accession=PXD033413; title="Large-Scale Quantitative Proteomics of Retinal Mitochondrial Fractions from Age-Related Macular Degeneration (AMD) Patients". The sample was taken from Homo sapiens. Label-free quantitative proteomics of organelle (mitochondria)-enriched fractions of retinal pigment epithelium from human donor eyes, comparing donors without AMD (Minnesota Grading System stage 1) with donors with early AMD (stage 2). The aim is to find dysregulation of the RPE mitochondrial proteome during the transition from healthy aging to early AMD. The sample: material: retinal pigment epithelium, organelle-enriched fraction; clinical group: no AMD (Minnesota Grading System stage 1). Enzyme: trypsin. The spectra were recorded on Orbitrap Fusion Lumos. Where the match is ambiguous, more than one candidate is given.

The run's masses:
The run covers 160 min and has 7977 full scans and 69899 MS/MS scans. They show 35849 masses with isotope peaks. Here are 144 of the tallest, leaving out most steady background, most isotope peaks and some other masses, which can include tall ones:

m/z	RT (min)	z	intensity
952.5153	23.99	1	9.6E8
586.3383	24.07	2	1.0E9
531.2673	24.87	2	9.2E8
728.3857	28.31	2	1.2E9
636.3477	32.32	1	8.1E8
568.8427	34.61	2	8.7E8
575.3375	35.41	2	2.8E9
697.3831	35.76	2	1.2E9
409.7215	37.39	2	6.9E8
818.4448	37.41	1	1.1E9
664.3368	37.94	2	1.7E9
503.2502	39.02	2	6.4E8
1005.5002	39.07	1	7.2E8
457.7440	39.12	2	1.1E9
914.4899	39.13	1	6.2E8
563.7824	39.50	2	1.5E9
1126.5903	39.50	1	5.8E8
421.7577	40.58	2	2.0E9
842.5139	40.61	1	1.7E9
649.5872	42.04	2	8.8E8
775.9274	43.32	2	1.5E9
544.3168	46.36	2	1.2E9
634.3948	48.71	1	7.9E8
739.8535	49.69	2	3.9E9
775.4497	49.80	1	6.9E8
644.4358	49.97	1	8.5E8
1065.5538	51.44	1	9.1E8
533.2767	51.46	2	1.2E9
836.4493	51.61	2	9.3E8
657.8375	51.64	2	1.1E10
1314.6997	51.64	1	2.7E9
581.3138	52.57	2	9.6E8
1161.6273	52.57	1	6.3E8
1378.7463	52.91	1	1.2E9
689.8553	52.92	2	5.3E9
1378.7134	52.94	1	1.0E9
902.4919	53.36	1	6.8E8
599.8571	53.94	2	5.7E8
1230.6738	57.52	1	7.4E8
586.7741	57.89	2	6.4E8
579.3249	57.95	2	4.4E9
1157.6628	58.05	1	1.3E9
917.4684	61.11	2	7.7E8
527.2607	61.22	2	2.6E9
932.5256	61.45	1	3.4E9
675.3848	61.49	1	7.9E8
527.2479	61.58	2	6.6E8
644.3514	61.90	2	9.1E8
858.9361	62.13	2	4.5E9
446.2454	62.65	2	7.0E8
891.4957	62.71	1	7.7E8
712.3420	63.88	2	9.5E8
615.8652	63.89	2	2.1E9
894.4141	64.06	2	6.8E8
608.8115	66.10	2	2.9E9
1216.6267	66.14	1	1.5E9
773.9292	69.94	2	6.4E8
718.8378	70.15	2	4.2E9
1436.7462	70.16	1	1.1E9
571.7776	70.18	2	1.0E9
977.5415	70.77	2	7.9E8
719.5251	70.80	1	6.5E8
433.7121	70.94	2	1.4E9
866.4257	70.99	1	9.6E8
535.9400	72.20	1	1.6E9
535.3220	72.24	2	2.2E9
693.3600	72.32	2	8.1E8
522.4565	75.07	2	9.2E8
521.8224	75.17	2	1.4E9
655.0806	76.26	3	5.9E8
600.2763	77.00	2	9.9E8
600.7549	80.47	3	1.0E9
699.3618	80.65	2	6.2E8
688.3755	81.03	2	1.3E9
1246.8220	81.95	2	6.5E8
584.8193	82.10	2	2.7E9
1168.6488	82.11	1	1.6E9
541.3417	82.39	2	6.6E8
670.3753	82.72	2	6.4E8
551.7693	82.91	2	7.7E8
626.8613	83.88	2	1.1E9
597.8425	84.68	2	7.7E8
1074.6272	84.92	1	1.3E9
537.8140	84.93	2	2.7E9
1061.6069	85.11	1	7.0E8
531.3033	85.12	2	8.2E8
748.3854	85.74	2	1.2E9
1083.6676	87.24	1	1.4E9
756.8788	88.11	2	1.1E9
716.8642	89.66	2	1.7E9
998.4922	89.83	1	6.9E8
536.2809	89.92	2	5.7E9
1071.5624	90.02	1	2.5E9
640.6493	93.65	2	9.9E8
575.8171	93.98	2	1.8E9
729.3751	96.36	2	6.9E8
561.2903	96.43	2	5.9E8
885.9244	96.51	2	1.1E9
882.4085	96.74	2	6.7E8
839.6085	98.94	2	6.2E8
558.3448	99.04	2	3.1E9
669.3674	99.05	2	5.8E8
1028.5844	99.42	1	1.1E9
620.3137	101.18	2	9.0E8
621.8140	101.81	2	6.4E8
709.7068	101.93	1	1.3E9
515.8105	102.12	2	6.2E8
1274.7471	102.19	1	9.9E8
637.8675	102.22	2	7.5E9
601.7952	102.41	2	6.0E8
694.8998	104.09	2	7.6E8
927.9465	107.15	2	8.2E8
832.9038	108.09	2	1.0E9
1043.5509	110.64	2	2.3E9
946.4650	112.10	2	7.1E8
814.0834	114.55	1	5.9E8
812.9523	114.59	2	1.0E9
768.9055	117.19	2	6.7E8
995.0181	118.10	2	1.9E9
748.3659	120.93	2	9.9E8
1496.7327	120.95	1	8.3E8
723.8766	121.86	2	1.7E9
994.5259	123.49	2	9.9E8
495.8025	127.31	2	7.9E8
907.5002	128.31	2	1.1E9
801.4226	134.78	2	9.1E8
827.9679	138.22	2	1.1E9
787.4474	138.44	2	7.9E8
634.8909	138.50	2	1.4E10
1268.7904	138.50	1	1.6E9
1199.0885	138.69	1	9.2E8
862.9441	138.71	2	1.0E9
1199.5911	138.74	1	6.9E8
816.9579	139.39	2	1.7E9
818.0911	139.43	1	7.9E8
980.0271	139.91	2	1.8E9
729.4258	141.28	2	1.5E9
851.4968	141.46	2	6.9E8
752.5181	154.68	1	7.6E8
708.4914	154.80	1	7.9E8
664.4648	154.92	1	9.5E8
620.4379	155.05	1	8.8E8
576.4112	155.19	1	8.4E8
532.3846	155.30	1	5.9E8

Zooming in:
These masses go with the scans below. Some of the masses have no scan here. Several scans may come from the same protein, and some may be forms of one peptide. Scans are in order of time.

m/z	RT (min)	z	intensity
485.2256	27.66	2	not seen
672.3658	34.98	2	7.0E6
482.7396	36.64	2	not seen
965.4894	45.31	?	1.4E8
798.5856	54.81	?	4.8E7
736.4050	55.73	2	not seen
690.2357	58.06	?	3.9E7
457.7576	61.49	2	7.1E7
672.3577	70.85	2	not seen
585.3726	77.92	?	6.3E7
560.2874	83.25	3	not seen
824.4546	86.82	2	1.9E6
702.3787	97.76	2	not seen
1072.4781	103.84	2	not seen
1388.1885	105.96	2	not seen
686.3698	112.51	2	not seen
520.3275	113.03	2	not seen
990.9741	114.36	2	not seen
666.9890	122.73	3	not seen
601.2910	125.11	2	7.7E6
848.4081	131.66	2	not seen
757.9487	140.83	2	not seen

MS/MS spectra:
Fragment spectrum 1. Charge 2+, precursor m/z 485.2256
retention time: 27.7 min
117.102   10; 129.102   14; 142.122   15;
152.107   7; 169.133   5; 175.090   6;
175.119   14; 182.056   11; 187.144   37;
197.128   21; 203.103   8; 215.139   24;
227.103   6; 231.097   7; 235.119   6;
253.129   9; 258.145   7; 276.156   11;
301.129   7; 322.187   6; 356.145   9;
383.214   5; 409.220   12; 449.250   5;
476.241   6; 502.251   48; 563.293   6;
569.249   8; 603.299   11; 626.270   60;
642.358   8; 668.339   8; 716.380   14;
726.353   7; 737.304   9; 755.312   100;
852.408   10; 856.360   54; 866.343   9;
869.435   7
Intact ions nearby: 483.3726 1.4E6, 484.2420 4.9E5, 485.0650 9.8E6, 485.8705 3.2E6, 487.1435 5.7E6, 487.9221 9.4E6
Matched peaks:
175.119: y1 +R
322.187: y2 +F
409.220: y3 +S
569.249: y4 +C[+57.0215]
626.270: y5 +G
755.312: y6 +E
856.360: y7 +T
215.139: b2 +LT
737.304: y6-H2O
197.128: b2-H2O
187.144: a2
203.103: internal TE-CO
231.097: internal TE
Candidate sequences: {"LTEGC[+57.0215]SFR": "99%"}
Source protein: Small ribosomal subunit protein eS27 (RPS27, P42677) (or a close relative)

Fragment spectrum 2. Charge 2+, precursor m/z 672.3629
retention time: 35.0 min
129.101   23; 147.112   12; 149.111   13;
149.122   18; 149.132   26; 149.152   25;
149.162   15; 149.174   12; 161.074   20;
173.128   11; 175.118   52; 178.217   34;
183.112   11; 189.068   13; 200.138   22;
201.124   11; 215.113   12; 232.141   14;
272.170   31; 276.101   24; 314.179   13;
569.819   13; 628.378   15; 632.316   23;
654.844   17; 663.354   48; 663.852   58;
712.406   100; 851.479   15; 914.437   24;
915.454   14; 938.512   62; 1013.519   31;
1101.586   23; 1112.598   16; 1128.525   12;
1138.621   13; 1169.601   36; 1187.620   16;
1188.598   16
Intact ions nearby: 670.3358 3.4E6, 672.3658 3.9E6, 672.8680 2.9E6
Matched peaks:
175.118: y1 +R
232.141: y2 +G
712.406: y7
189.068: b2 +GM
276.101: b3 +S
632.316: b6 +ISR
914.437: b9 +PNA
1013.519: b10 +V
1112.598: b11 +V
1169.601: b12 +G
215.113: y2-NH3
314.179: y3-NH3
851.479: y8-NH3
938.512: y9-NH3
1138.621: y11-NH3
569.819: y11-NH3²⁺
161.074: a2
663.354: prec-H2O²⁺
663.852: prec-NH3²⁺
173.128: internal SI-CO
183.112: internal SI-H2O
201.124: internal SI
Candidate sequences: {"GMSISRPNAVVGR": "99%"}
Source protein: Beta-1,4-galactosyltransferase 1 (B4GALT1, P15291)

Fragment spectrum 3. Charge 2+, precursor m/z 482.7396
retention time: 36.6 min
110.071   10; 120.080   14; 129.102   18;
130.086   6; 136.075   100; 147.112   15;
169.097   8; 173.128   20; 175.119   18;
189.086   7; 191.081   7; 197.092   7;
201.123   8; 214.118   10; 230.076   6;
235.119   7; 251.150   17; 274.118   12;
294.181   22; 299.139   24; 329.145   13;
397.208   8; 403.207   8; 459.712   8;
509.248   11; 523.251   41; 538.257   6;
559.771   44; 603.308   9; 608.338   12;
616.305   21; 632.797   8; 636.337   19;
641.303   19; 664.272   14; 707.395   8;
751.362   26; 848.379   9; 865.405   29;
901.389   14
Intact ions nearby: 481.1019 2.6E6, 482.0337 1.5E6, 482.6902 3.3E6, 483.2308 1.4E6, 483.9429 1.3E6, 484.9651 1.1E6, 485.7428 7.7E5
Matched peaks:
147.112: y1 +K
294.181: y2 +F
523.251: y5 +GGD
636.337: y6 +L
751.362: y7 +D
865.405: y8 +N
214.118: b2 +VN
329.145: b3 +D
129.102: y1-H2O
130.086: y1-NH3
848.379: y8-NH3
197.092: b2-NH3
538.257: b6-H2O
230.076: internal GGD
120.080: imm(F)
Candidate sequences: {"VNDLGGDFK": "99%"}
Source protein: Peroxisomal multifunctional enzyme type 2 (HSD17B4, P51659)

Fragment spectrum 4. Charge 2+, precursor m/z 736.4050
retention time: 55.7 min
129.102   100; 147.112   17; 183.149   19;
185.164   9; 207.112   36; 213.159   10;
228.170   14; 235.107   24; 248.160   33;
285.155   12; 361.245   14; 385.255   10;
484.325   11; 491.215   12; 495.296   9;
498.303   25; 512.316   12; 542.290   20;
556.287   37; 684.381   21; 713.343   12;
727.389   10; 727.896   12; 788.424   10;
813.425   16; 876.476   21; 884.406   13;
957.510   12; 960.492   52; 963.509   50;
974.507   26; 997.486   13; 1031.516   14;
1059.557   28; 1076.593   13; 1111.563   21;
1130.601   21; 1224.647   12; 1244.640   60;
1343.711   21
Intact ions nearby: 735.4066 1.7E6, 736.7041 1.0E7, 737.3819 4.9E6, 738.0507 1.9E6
Matched peaks:
147.112: y1 +K
248.160: y2 +T
361.245: y3 +I
498.303: y4 +H
684.381: y5 +W
813.425: y6 +E
960.492: y7 +F
1059.557: y8 +V
1130.601: y9 +A
1244.640: y10 +N
1343.711: y11 +V
228.170: b2 +KV
512.316: b5 +NAV
788.424: b7 +FE
974.507: b8 +W
1111.563: b9 +H
556.287: b9²⁺
1224.647: b10 +I
129.102: y1-H2O
495.296: b5-NH3
484.325: a5
727.896: prec-NH3²⁺
285.155: internal VNA
Candidate sequences: {"KVNAVFEWHITK": "99%"}
Source protein: Peroxisomal multifunctional enzyme type 2 (HSD17B4, P51659)

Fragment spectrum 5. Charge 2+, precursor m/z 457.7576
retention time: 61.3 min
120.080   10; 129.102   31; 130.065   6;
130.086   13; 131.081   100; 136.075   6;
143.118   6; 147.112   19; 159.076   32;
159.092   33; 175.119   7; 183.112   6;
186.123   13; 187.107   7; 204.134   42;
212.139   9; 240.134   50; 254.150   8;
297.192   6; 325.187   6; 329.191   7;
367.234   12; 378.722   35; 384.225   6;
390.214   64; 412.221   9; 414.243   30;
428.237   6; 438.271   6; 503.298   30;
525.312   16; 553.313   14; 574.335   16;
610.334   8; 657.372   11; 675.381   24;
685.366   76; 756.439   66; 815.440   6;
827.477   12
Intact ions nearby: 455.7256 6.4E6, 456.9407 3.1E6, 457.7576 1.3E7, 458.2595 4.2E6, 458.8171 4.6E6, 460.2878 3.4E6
Matched peaks:
147.112: y1 +K
204.134: y2 +G
815.440: y7
325.187: b3 +VPQ
129.102: y1-H2O
130.086: y1-NH3
186.123: y2-H2O
187.107: y2-NH3
297.192: a3
159.092: imm(W)
Candidate sequences: {"VPQTWVGK": "98%"}
Source protein: Potassium voltage-gated channel subfamily KQT member 1 (KCNQ1, P51787)

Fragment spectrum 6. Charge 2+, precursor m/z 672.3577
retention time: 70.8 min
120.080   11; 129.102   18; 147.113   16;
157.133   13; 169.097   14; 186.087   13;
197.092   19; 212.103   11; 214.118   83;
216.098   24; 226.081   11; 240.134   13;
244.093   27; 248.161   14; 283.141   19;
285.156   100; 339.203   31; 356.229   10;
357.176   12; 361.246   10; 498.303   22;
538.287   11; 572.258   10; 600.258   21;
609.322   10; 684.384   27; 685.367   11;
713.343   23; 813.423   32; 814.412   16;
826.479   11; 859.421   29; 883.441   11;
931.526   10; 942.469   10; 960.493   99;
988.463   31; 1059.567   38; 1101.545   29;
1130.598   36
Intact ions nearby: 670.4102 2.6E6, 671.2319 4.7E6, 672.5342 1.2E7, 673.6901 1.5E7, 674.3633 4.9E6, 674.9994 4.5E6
Against scan 4, this peptide measures about 128.09 Da lighter. The peaks in common include scan 4's y2, y3, y4, y5, y6, y7, y8 and y9.
Matched peaks:
147.113: y1 +K
248.161: y2 +T
361.246: y3 +I
498.303: y4 +H
684.384: y5 +W
813.423: y6 +E
960.493: y7 +F
1059.567: y8 +V
1130.598: y9 +A
214.118: b2 +VN
285.156: b3 +A
129.102: y1-H2O
197.092: b2-NH3
186.087: internal NA
600.258: internal FEWH
120.080: imm(F)
Candidate sequences: {"VNAVFEWHITK": "99%"}
Source protein: Peroxisomal multifunctional enzyme type 2 (HSD17B4, P51659)

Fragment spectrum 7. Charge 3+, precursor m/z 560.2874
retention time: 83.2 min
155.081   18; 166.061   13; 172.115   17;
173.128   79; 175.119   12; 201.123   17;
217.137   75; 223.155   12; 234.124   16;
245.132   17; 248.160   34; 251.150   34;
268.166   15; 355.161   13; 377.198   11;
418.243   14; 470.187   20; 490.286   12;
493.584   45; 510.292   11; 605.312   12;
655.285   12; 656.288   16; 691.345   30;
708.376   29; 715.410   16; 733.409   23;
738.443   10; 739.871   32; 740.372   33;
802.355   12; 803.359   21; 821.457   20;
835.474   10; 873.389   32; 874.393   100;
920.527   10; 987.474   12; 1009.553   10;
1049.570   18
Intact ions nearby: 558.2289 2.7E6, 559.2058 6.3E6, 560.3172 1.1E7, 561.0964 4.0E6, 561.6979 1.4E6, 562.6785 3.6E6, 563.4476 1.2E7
Matched peaks:
248.160: y2 +TK
377.198: y3 +E
490.286: y4 +L
605.312: y5 +D
733.409: y6 +K
1009.553: y8 +YI
691.345: y12²⁺
739.871: y13²⁺ +P
493.584: y13³⁺
201.123: b2 +SL
173.128: a2
268.166: internal LPG
355.161: internal PGAE
470.187: internal PGAED
740.372: y13²⁺ 13C
Candidate sequences: {"SLPGAEDYIKDLETK": "99%"}
Source protein: Cartilage-associated protein (CRTAP, O75718)
Further peaks fit a co-eluting peptide: LHPGLLEVLGPHLER [z=3] - y1 175.119, b2 251.150, y6 708.376, y7 821.457, y8 920.527, y9 1049.570

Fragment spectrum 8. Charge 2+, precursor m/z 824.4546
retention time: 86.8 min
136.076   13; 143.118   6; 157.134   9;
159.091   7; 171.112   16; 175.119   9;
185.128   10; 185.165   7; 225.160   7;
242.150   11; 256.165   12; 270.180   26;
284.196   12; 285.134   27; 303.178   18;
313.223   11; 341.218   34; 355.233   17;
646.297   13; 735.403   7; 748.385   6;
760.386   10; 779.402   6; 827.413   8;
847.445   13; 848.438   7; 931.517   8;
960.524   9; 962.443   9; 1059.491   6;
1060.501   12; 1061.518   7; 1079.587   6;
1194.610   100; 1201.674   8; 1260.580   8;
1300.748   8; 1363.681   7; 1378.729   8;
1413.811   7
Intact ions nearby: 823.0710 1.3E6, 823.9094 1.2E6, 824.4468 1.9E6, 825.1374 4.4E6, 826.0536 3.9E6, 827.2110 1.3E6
Matched peaks:
827.413: y8
1194.610: y11 +PNR
1378.729: y13 +AI
171.112: b2 +VA
270.180: b3 +V
341.218: b4 +A
1201.674: b12
1413.811: b14 +VL
143.118: a2
313.223: a4
157.134: internal AI-CO
185.128: internal AI
242.150: internal AVA
284.196: internal VAI
355.233: internal AVAI
Candidate sequences: {"VAVAIPNRPPDAVLTD": "99%"}
Source protein: Peroxisomal multifunctional enzyme type 2 (HSD17B4, P51659)

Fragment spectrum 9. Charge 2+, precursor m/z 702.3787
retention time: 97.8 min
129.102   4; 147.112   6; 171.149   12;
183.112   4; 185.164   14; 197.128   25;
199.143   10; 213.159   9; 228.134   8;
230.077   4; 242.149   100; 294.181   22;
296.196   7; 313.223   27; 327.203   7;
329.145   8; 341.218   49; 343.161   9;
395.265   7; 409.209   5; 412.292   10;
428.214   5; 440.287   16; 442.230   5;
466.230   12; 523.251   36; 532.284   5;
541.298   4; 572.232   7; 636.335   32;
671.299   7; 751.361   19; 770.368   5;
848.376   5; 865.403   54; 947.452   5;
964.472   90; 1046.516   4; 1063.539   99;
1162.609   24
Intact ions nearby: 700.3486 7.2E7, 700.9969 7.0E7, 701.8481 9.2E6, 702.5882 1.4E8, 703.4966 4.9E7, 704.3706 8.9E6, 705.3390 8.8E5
Against scan 3, the neutral mass is about 439.28 Da heavier. Recurring here: scan 3's y1, y2, y5, y6, y7 and y8.
Matched peaks:
147.112: y1 +K
294.181: y2 +F
409.209: y3 +D
466.230: y4 +G
523.251: y5 +G
636.335: y6 +L
751.361: y7 +D
865.403: y8 +N
964.472: y9 +V
1063.539: y10 +V
1162.609: y11 +V
242.149: b3 +GAL
341.218: b4 +V
440.287: b5 +V
129.102: y1-H2O
848.376: y8-NH3
947.452: y9-NH3
1046.516: y10-NH3
313.223: a4
412.292: a5
171.149: internal VV-CO
185.164: internal LV-CO
199.143: internal VV
213.159: internal LV
228.134: internal LGG
230.077: internal ND
329.145: internal VND
343.161: internal NDL
428.214: internal VVND
442.230: internal VNDL
Candidate sequences: {"GALVVVNDLGGDFK": "99%"}
Source protein: Peroxisomal multifunctional enzyme type 2 (HSD17B4, P51659)

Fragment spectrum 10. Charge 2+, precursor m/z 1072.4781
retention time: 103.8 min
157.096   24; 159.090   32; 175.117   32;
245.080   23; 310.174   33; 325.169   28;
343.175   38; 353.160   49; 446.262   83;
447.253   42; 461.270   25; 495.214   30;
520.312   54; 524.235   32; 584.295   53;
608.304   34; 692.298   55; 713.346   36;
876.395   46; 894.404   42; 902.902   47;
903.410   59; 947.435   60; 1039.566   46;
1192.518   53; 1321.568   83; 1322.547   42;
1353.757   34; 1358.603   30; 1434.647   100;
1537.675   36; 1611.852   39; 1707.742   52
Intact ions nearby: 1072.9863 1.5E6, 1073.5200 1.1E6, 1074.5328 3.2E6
Matched peaks:
310.174: y2 +YK
584.295: y4 +HH
713.346: y5 +E
876.395: y6 +Y
947.435: y7 +A
1192.518: y9 +NM
1321.568: y10 +E
1434.647: y11 +L
1707.742: y13 +SW
902.902: y14²⁺ +P
524.235: b5
894.404: y14-NH3²⁺
692.298: b6-H2O
159.090: imm(W)
903.410: y14²⁺ 13C
Candidate sequences: {"[-17.0265]-QEVPSWLENMAYEHHYK": "99%"}
Source protein: ATP-dependent RNA helicase DDX3X (DDX3X, O00571) (or a close relative)

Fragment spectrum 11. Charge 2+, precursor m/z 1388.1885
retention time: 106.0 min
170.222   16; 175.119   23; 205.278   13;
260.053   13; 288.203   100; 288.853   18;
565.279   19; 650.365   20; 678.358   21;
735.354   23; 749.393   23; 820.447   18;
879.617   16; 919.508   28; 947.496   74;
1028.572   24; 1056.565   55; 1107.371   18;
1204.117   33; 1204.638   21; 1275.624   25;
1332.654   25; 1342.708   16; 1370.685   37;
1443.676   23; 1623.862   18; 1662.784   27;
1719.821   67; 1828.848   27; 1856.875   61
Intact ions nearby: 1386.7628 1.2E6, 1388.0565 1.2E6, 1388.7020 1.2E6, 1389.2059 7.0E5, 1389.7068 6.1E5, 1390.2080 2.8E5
Matched peaks:
175.119: y1 +R
288.203: y2 +I
735.354: y6
947.496: y8 +LV
1275.624: y12
1332.654: y13 +G
1662.784: y16 +GC[+57.0215]I
1719.821: y17 +G
1856.875: y18 +H
1204.117: y24²⁺
565.279: b5
678.358: b6 +I
749.393: b7 +A
820.447: b8 +A
919.508: b9 +V
1056.565: b10 +H
1828.848: b19
650.365: a6
1028.572: a10
Candidate sequences: {"C[+39.9949]PKPVIAAVHGGC[+57.0215]IGGGVDLVTAC[+57.0215]DIR": "70%"}
Source protein: Delta(3,5)-Delta(2,4)-dienoyl-CoA isomerase, mitochondrial (ECH1, Q13011), if the peptide is right

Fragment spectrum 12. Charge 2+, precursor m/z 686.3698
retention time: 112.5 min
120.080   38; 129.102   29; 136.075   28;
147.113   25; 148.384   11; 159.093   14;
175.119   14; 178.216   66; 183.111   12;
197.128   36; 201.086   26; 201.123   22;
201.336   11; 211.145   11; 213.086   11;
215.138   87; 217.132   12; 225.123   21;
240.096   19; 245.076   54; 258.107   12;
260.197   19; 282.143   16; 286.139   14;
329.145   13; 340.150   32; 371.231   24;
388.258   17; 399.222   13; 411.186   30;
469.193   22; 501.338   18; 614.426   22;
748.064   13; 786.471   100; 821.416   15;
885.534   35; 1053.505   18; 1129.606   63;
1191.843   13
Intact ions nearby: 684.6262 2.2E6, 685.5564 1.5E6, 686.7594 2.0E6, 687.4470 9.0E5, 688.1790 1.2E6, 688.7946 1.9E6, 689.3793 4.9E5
Matched peaks:
147.113: y1 +K
260.197: y2 +L
388.258: y3 +Q
501.338: y4 +L
614.426: y5 +L
786.471: y7 +GD
885.534: y8 +V
1129.606: y10 +DE
129.102: y1-H2O
371.231: y3-NH3
225.123: b2-H2O
340.150: b3-H2O
469.193: b4-H2O
215.138: a2
245.076: internal DE
286.139: internal EVG
399.222: internal GDLL
Candidate sequences: {"EIDEVGDLLQLK": "99%"}
Source protein: Serine palmitoyltransferase 2 (SPTLC2, O15270)

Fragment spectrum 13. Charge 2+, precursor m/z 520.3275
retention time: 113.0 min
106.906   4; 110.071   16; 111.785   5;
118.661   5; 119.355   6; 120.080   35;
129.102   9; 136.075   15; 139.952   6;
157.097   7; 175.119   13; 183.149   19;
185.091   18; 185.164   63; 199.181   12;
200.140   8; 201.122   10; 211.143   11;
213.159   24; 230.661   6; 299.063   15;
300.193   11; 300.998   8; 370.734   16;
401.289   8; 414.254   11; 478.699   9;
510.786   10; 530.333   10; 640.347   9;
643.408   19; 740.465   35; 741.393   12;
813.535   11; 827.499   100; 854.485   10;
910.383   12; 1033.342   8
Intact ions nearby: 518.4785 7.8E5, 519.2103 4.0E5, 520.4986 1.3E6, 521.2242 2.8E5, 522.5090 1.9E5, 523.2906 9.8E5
Matched peaks:
175.119: y1 +R
401.289: y3 +LI
530.333: y4 +E
643.408: y5 +L
740.465: y6 +P
370.734: y6²⁺
827.499: y7 +S
414.254: y7²⁺
213.159: b2 +VI
300.193: b3 +S
185.164: a2
157.097: internal SP-CO
183.149: internal PL-CO
185.091: internal SP
201.122: internal IS
211.143: internal PL
Candidate sequences: {"VISPLELIR": "99%"}
Source protein: Mitochondrial glutathione transporter SLC25A40 (SLC25A40, Q8TBP6)

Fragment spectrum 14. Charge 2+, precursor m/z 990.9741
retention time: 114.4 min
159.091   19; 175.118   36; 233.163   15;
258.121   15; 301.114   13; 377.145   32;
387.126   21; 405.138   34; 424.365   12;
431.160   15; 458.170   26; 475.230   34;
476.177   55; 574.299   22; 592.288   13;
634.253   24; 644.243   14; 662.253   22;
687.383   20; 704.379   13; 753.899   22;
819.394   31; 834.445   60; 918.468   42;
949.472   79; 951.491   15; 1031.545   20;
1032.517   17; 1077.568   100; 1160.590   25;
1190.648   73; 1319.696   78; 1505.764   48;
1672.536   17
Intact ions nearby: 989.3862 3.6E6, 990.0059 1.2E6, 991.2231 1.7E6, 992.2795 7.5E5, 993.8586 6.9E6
Matched peaks:
175.118: y1 +R
475.230: y4 +GQD
574.299: y5 +V
687.383: y6 +L
834.445: y7 +F
949.472: y8 +D
1077.568: y9 +K
1190.648: y10 +I
1319.696: y11 +E
1505.764: y12 +W
405.138: b4
476.177: b5 +A
662.253: b6 +W
387.126: b4-H2O
458.170: b5-H2O
644.243: b6-H2O
377.145: a4
301.114: internal GQD
159.091: imm(W)
Candidate sequences: {"D[-18.0106]GSYAWEIKDFLVGQDR": "65%", "DGS[-18.0106]YAWEIKDFLVGQDR": "20%"}
These differ only in where the modification sits.
Source protein: LRP chaperone MESD (MESD, Q14696)

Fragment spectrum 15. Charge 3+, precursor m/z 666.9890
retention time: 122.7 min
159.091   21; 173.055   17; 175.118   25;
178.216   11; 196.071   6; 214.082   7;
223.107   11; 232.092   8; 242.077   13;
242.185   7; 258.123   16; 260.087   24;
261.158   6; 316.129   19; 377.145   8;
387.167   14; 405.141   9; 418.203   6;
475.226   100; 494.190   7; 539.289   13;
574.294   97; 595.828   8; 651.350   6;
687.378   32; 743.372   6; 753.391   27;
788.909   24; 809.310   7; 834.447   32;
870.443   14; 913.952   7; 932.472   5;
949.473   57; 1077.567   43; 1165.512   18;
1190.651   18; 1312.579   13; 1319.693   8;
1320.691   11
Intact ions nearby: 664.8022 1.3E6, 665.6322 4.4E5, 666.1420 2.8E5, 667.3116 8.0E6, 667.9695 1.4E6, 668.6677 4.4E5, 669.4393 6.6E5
Matched peaks:
175.118: y1 +R
418.203: y3 +QD
475.226: y4 +G
574.294: y5 +V
687.378: y6 +L
834.447: y7 +F
949.473: y8 +D
1077.567: y9 +K
539.289: y9²⁺
1190.651: y10 +I
595.828: y10²⁺
1319.693: y11 +E
753.391: y12²⁺ +W
788.909: y13²⁺ +A
870.443: y14²⁺ +Y
913.952: y15²⁺ +S
173.055: b2 +DG
260.087: b3 +S
494.190: b5 +YA
809.310: b7 +WE
1165.512: b10 +IKD
1312.579: b11 +F
651.350: y11-H2O²⁺
242.077: b3-H2O
405.141: b4-H2O
232.092: a3
242.185: internal IK
258.123: internal AW
261.158: internal FL
316.129: internal WE
387.167: internal AWE
159.091: imm(W)
1320.691: y11 13C
Candidate sequences: {"DGSYAWEIKDFLVGQDR": "99%"}
Source protein: LRP chaperone MESD (MESD, Q14696)

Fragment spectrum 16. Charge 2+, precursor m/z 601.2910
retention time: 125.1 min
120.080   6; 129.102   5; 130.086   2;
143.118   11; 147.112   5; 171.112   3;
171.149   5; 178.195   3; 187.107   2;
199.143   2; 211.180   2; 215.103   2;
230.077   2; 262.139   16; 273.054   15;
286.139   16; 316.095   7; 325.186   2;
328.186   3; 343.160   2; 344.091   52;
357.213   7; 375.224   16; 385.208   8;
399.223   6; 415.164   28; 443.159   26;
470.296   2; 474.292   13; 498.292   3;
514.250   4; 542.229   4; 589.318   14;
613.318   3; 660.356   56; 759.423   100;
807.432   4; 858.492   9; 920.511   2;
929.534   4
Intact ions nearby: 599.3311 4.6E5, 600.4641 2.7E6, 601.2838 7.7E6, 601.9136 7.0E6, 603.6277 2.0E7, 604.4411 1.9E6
Matched peaks:
147.112: y1 +K
262.139: y2 +D
375.224: y3 +L
474.292: y4 +V
589.318: y5 +D
660.356: y6 +A
759.423: y7 +V
858.492: y8 +V
929.534: y9 +A
273.054: b2 +C[+39.9949]E
344.091: b3 +A
443.159: b4 +V
542.229: b5 +V
129.102: y1-H2O
130.086: y1-NH3
357.213: y3-H2O
316.095: a3
415.164: a4
143.118: internal AV-CO
171.112: internal AV
171.149: internal VV-CO
187.107: internal DV-CO
199.143: internal VV
215.103: internal DV
286.139: internal VAD
328.186: internal DVL
385.208: internal VVAD
399.223: internal EAVV
Candidate sequences: {"C[+39.9949]EAVVADVLDK": "75%"}
Source protein: Peroxisomal multifunctional enzyme type 2 (HSD17B4, P51659), if the peptide is right

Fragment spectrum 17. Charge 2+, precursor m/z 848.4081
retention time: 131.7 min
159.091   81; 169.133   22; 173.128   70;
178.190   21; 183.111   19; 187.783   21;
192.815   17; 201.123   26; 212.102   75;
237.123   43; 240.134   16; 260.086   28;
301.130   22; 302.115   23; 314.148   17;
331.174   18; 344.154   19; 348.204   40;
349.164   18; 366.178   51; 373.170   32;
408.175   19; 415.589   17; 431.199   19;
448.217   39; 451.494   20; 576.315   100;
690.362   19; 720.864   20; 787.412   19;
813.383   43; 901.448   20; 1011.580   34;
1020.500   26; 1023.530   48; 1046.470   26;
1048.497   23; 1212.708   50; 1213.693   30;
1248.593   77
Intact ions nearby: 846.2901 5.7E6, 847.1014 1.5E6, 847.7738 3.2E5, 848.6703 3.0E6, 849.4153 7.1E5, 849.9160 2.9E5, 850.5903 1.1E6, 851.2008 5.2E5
Matched peaks:
237.123: y2 +FA
448.217: y4 +PN
813.383: y7 +HID
1023.530: y9 +PL
201.123: b2 +LS
373.170: b4 +GD
1020.500: b9
1248.593: b11 +ID
183.111: b2-H2O
240.134: b3-H2O
173.128: a2
212.102: internal NP
260.086: internal SGD
301.130: internal WN
348.204: internal PLH
366.178: internal HID
576.315: internal PLHID
159.091: imm(W)
Candidate sequences: {"LSGDWNPLHIDPNFA": "99%"}
Source protein: Peroxisomal multifunctional enzyme type 2 (HSD17B4, P51659)

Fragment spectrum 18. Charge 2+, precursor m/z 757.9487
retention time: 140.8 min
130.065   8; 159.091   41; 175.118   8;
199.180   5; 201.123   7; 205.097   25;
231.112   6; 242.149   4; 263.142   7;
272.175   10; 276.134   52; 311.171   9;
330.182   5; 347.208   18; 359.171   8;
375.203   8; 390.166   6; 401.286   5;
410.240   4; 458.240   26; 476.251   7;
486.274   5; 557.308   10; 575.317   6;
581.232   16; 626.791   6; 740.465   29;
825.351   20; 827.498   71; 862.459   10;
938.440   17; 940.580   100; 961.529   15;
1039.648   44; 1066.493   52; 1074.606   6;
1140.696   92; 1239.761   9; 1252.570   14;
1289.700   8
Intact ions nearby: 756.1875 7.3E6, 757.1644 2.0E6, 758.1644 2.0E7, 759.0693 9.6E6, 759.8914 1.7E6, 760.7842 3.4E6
Relative to scan 13, this peptide measures about 475.24 Da heavier. Recurring here: that scan's y1, y3, y6 and y7.
Matched peaks:
175.118: y1 +R
401.286: y3 +LI
740.465: y6 +PLE
827.498: y7 +S
940.580: y8 +I
1039.648: y9 +V
1140.696: y10 +T
1239.761: y11 +V
205.097: b2 +FG
276.134: b3 +A
375.203: b4 +V
476.251: b5 +T
575.317: b6 +V
458.240: b5-H2O
557.308: b6-H2O
347.208: a4
201.123: internal VT
Candidate sequences: {"FGAVTVISPLELIR": "99%"}
Source protein: Mitochondrial glutathione transporter SLC25A40 (SLC25A40, Q8TBP6)

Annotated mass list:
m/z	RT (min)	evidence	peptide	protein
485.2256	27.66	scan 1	LTEGC[+57.0215]SFR	RPS27 (or a close relative)
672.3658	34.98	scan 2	GMSISRPNAVVGR	B4GALT1
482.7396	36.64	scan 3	VNDLGGDFK	HSD17B4
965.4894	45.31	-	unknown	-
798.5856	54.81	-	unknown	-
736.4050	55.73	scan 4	KVNAVFEWHITK	HSD17B4
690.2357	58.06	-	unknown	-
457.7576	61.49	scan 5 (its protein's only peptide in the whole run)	VPQTWVGK	KCNQ1 (rests on one peptide)
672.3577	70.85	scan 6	VNAVFEWHITK	HSD17B4
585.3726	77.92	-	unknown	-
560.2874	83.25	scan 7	SLPGAEDYIKDLETK	CRTAP
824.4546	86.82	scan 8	VAVAIPNRPPDAVLTD	HSD17B4
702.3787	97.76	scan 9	GALVVVNDLGGDFK	HSD17B4
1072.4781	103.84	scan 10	[-17.0265]-QEVPSWLENMAYEHHYK	DDX3X (or a close relative)
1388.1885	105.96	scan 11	C[+39.9949]PKPVIAAVHGGC[+57.0215]IGGGVDLVTAC[+57.0215]DIR (uncertain)	ECH1, if the peptide is right
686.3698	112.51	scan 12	EIDEVGDLLQLK	SPTLC2
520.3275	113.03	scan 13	VISPLELIR	SLC25A40
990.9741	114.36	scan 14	D[-18.0106]GSYAWEIKDFLVGQDR (site uncertain)	MESD
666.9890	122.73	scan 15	DGSYAWEIKDFLVGQDR	MESD
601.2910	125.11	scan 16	C[+39.9949]EAVVADVLDK (uncertain)	HSD17B4, if the peptide is right
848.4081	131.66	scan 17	LSGDWNPLHIDPNFA	HSD17B4
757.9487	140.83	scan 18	FGAVTVISPLELIR	SLC25A40

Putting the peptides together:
- Scans 3, 4, 6, 8, 9 and 17: 6 peptides of Peroxisomal multifunctional enzyme type 2 (HSD17B4, P51659). These scans cover residues 33-46, 480-495, 507-521 and 645-656 of its 736 residues. Scan 16 may belong here too.
- Scans 13 and 18: 2 peptides of Mitochondrial glutathione transporter SLC25A40 (SLC25A40, Q8TBP6). These scans cover residues 153-166 of its 338 residues.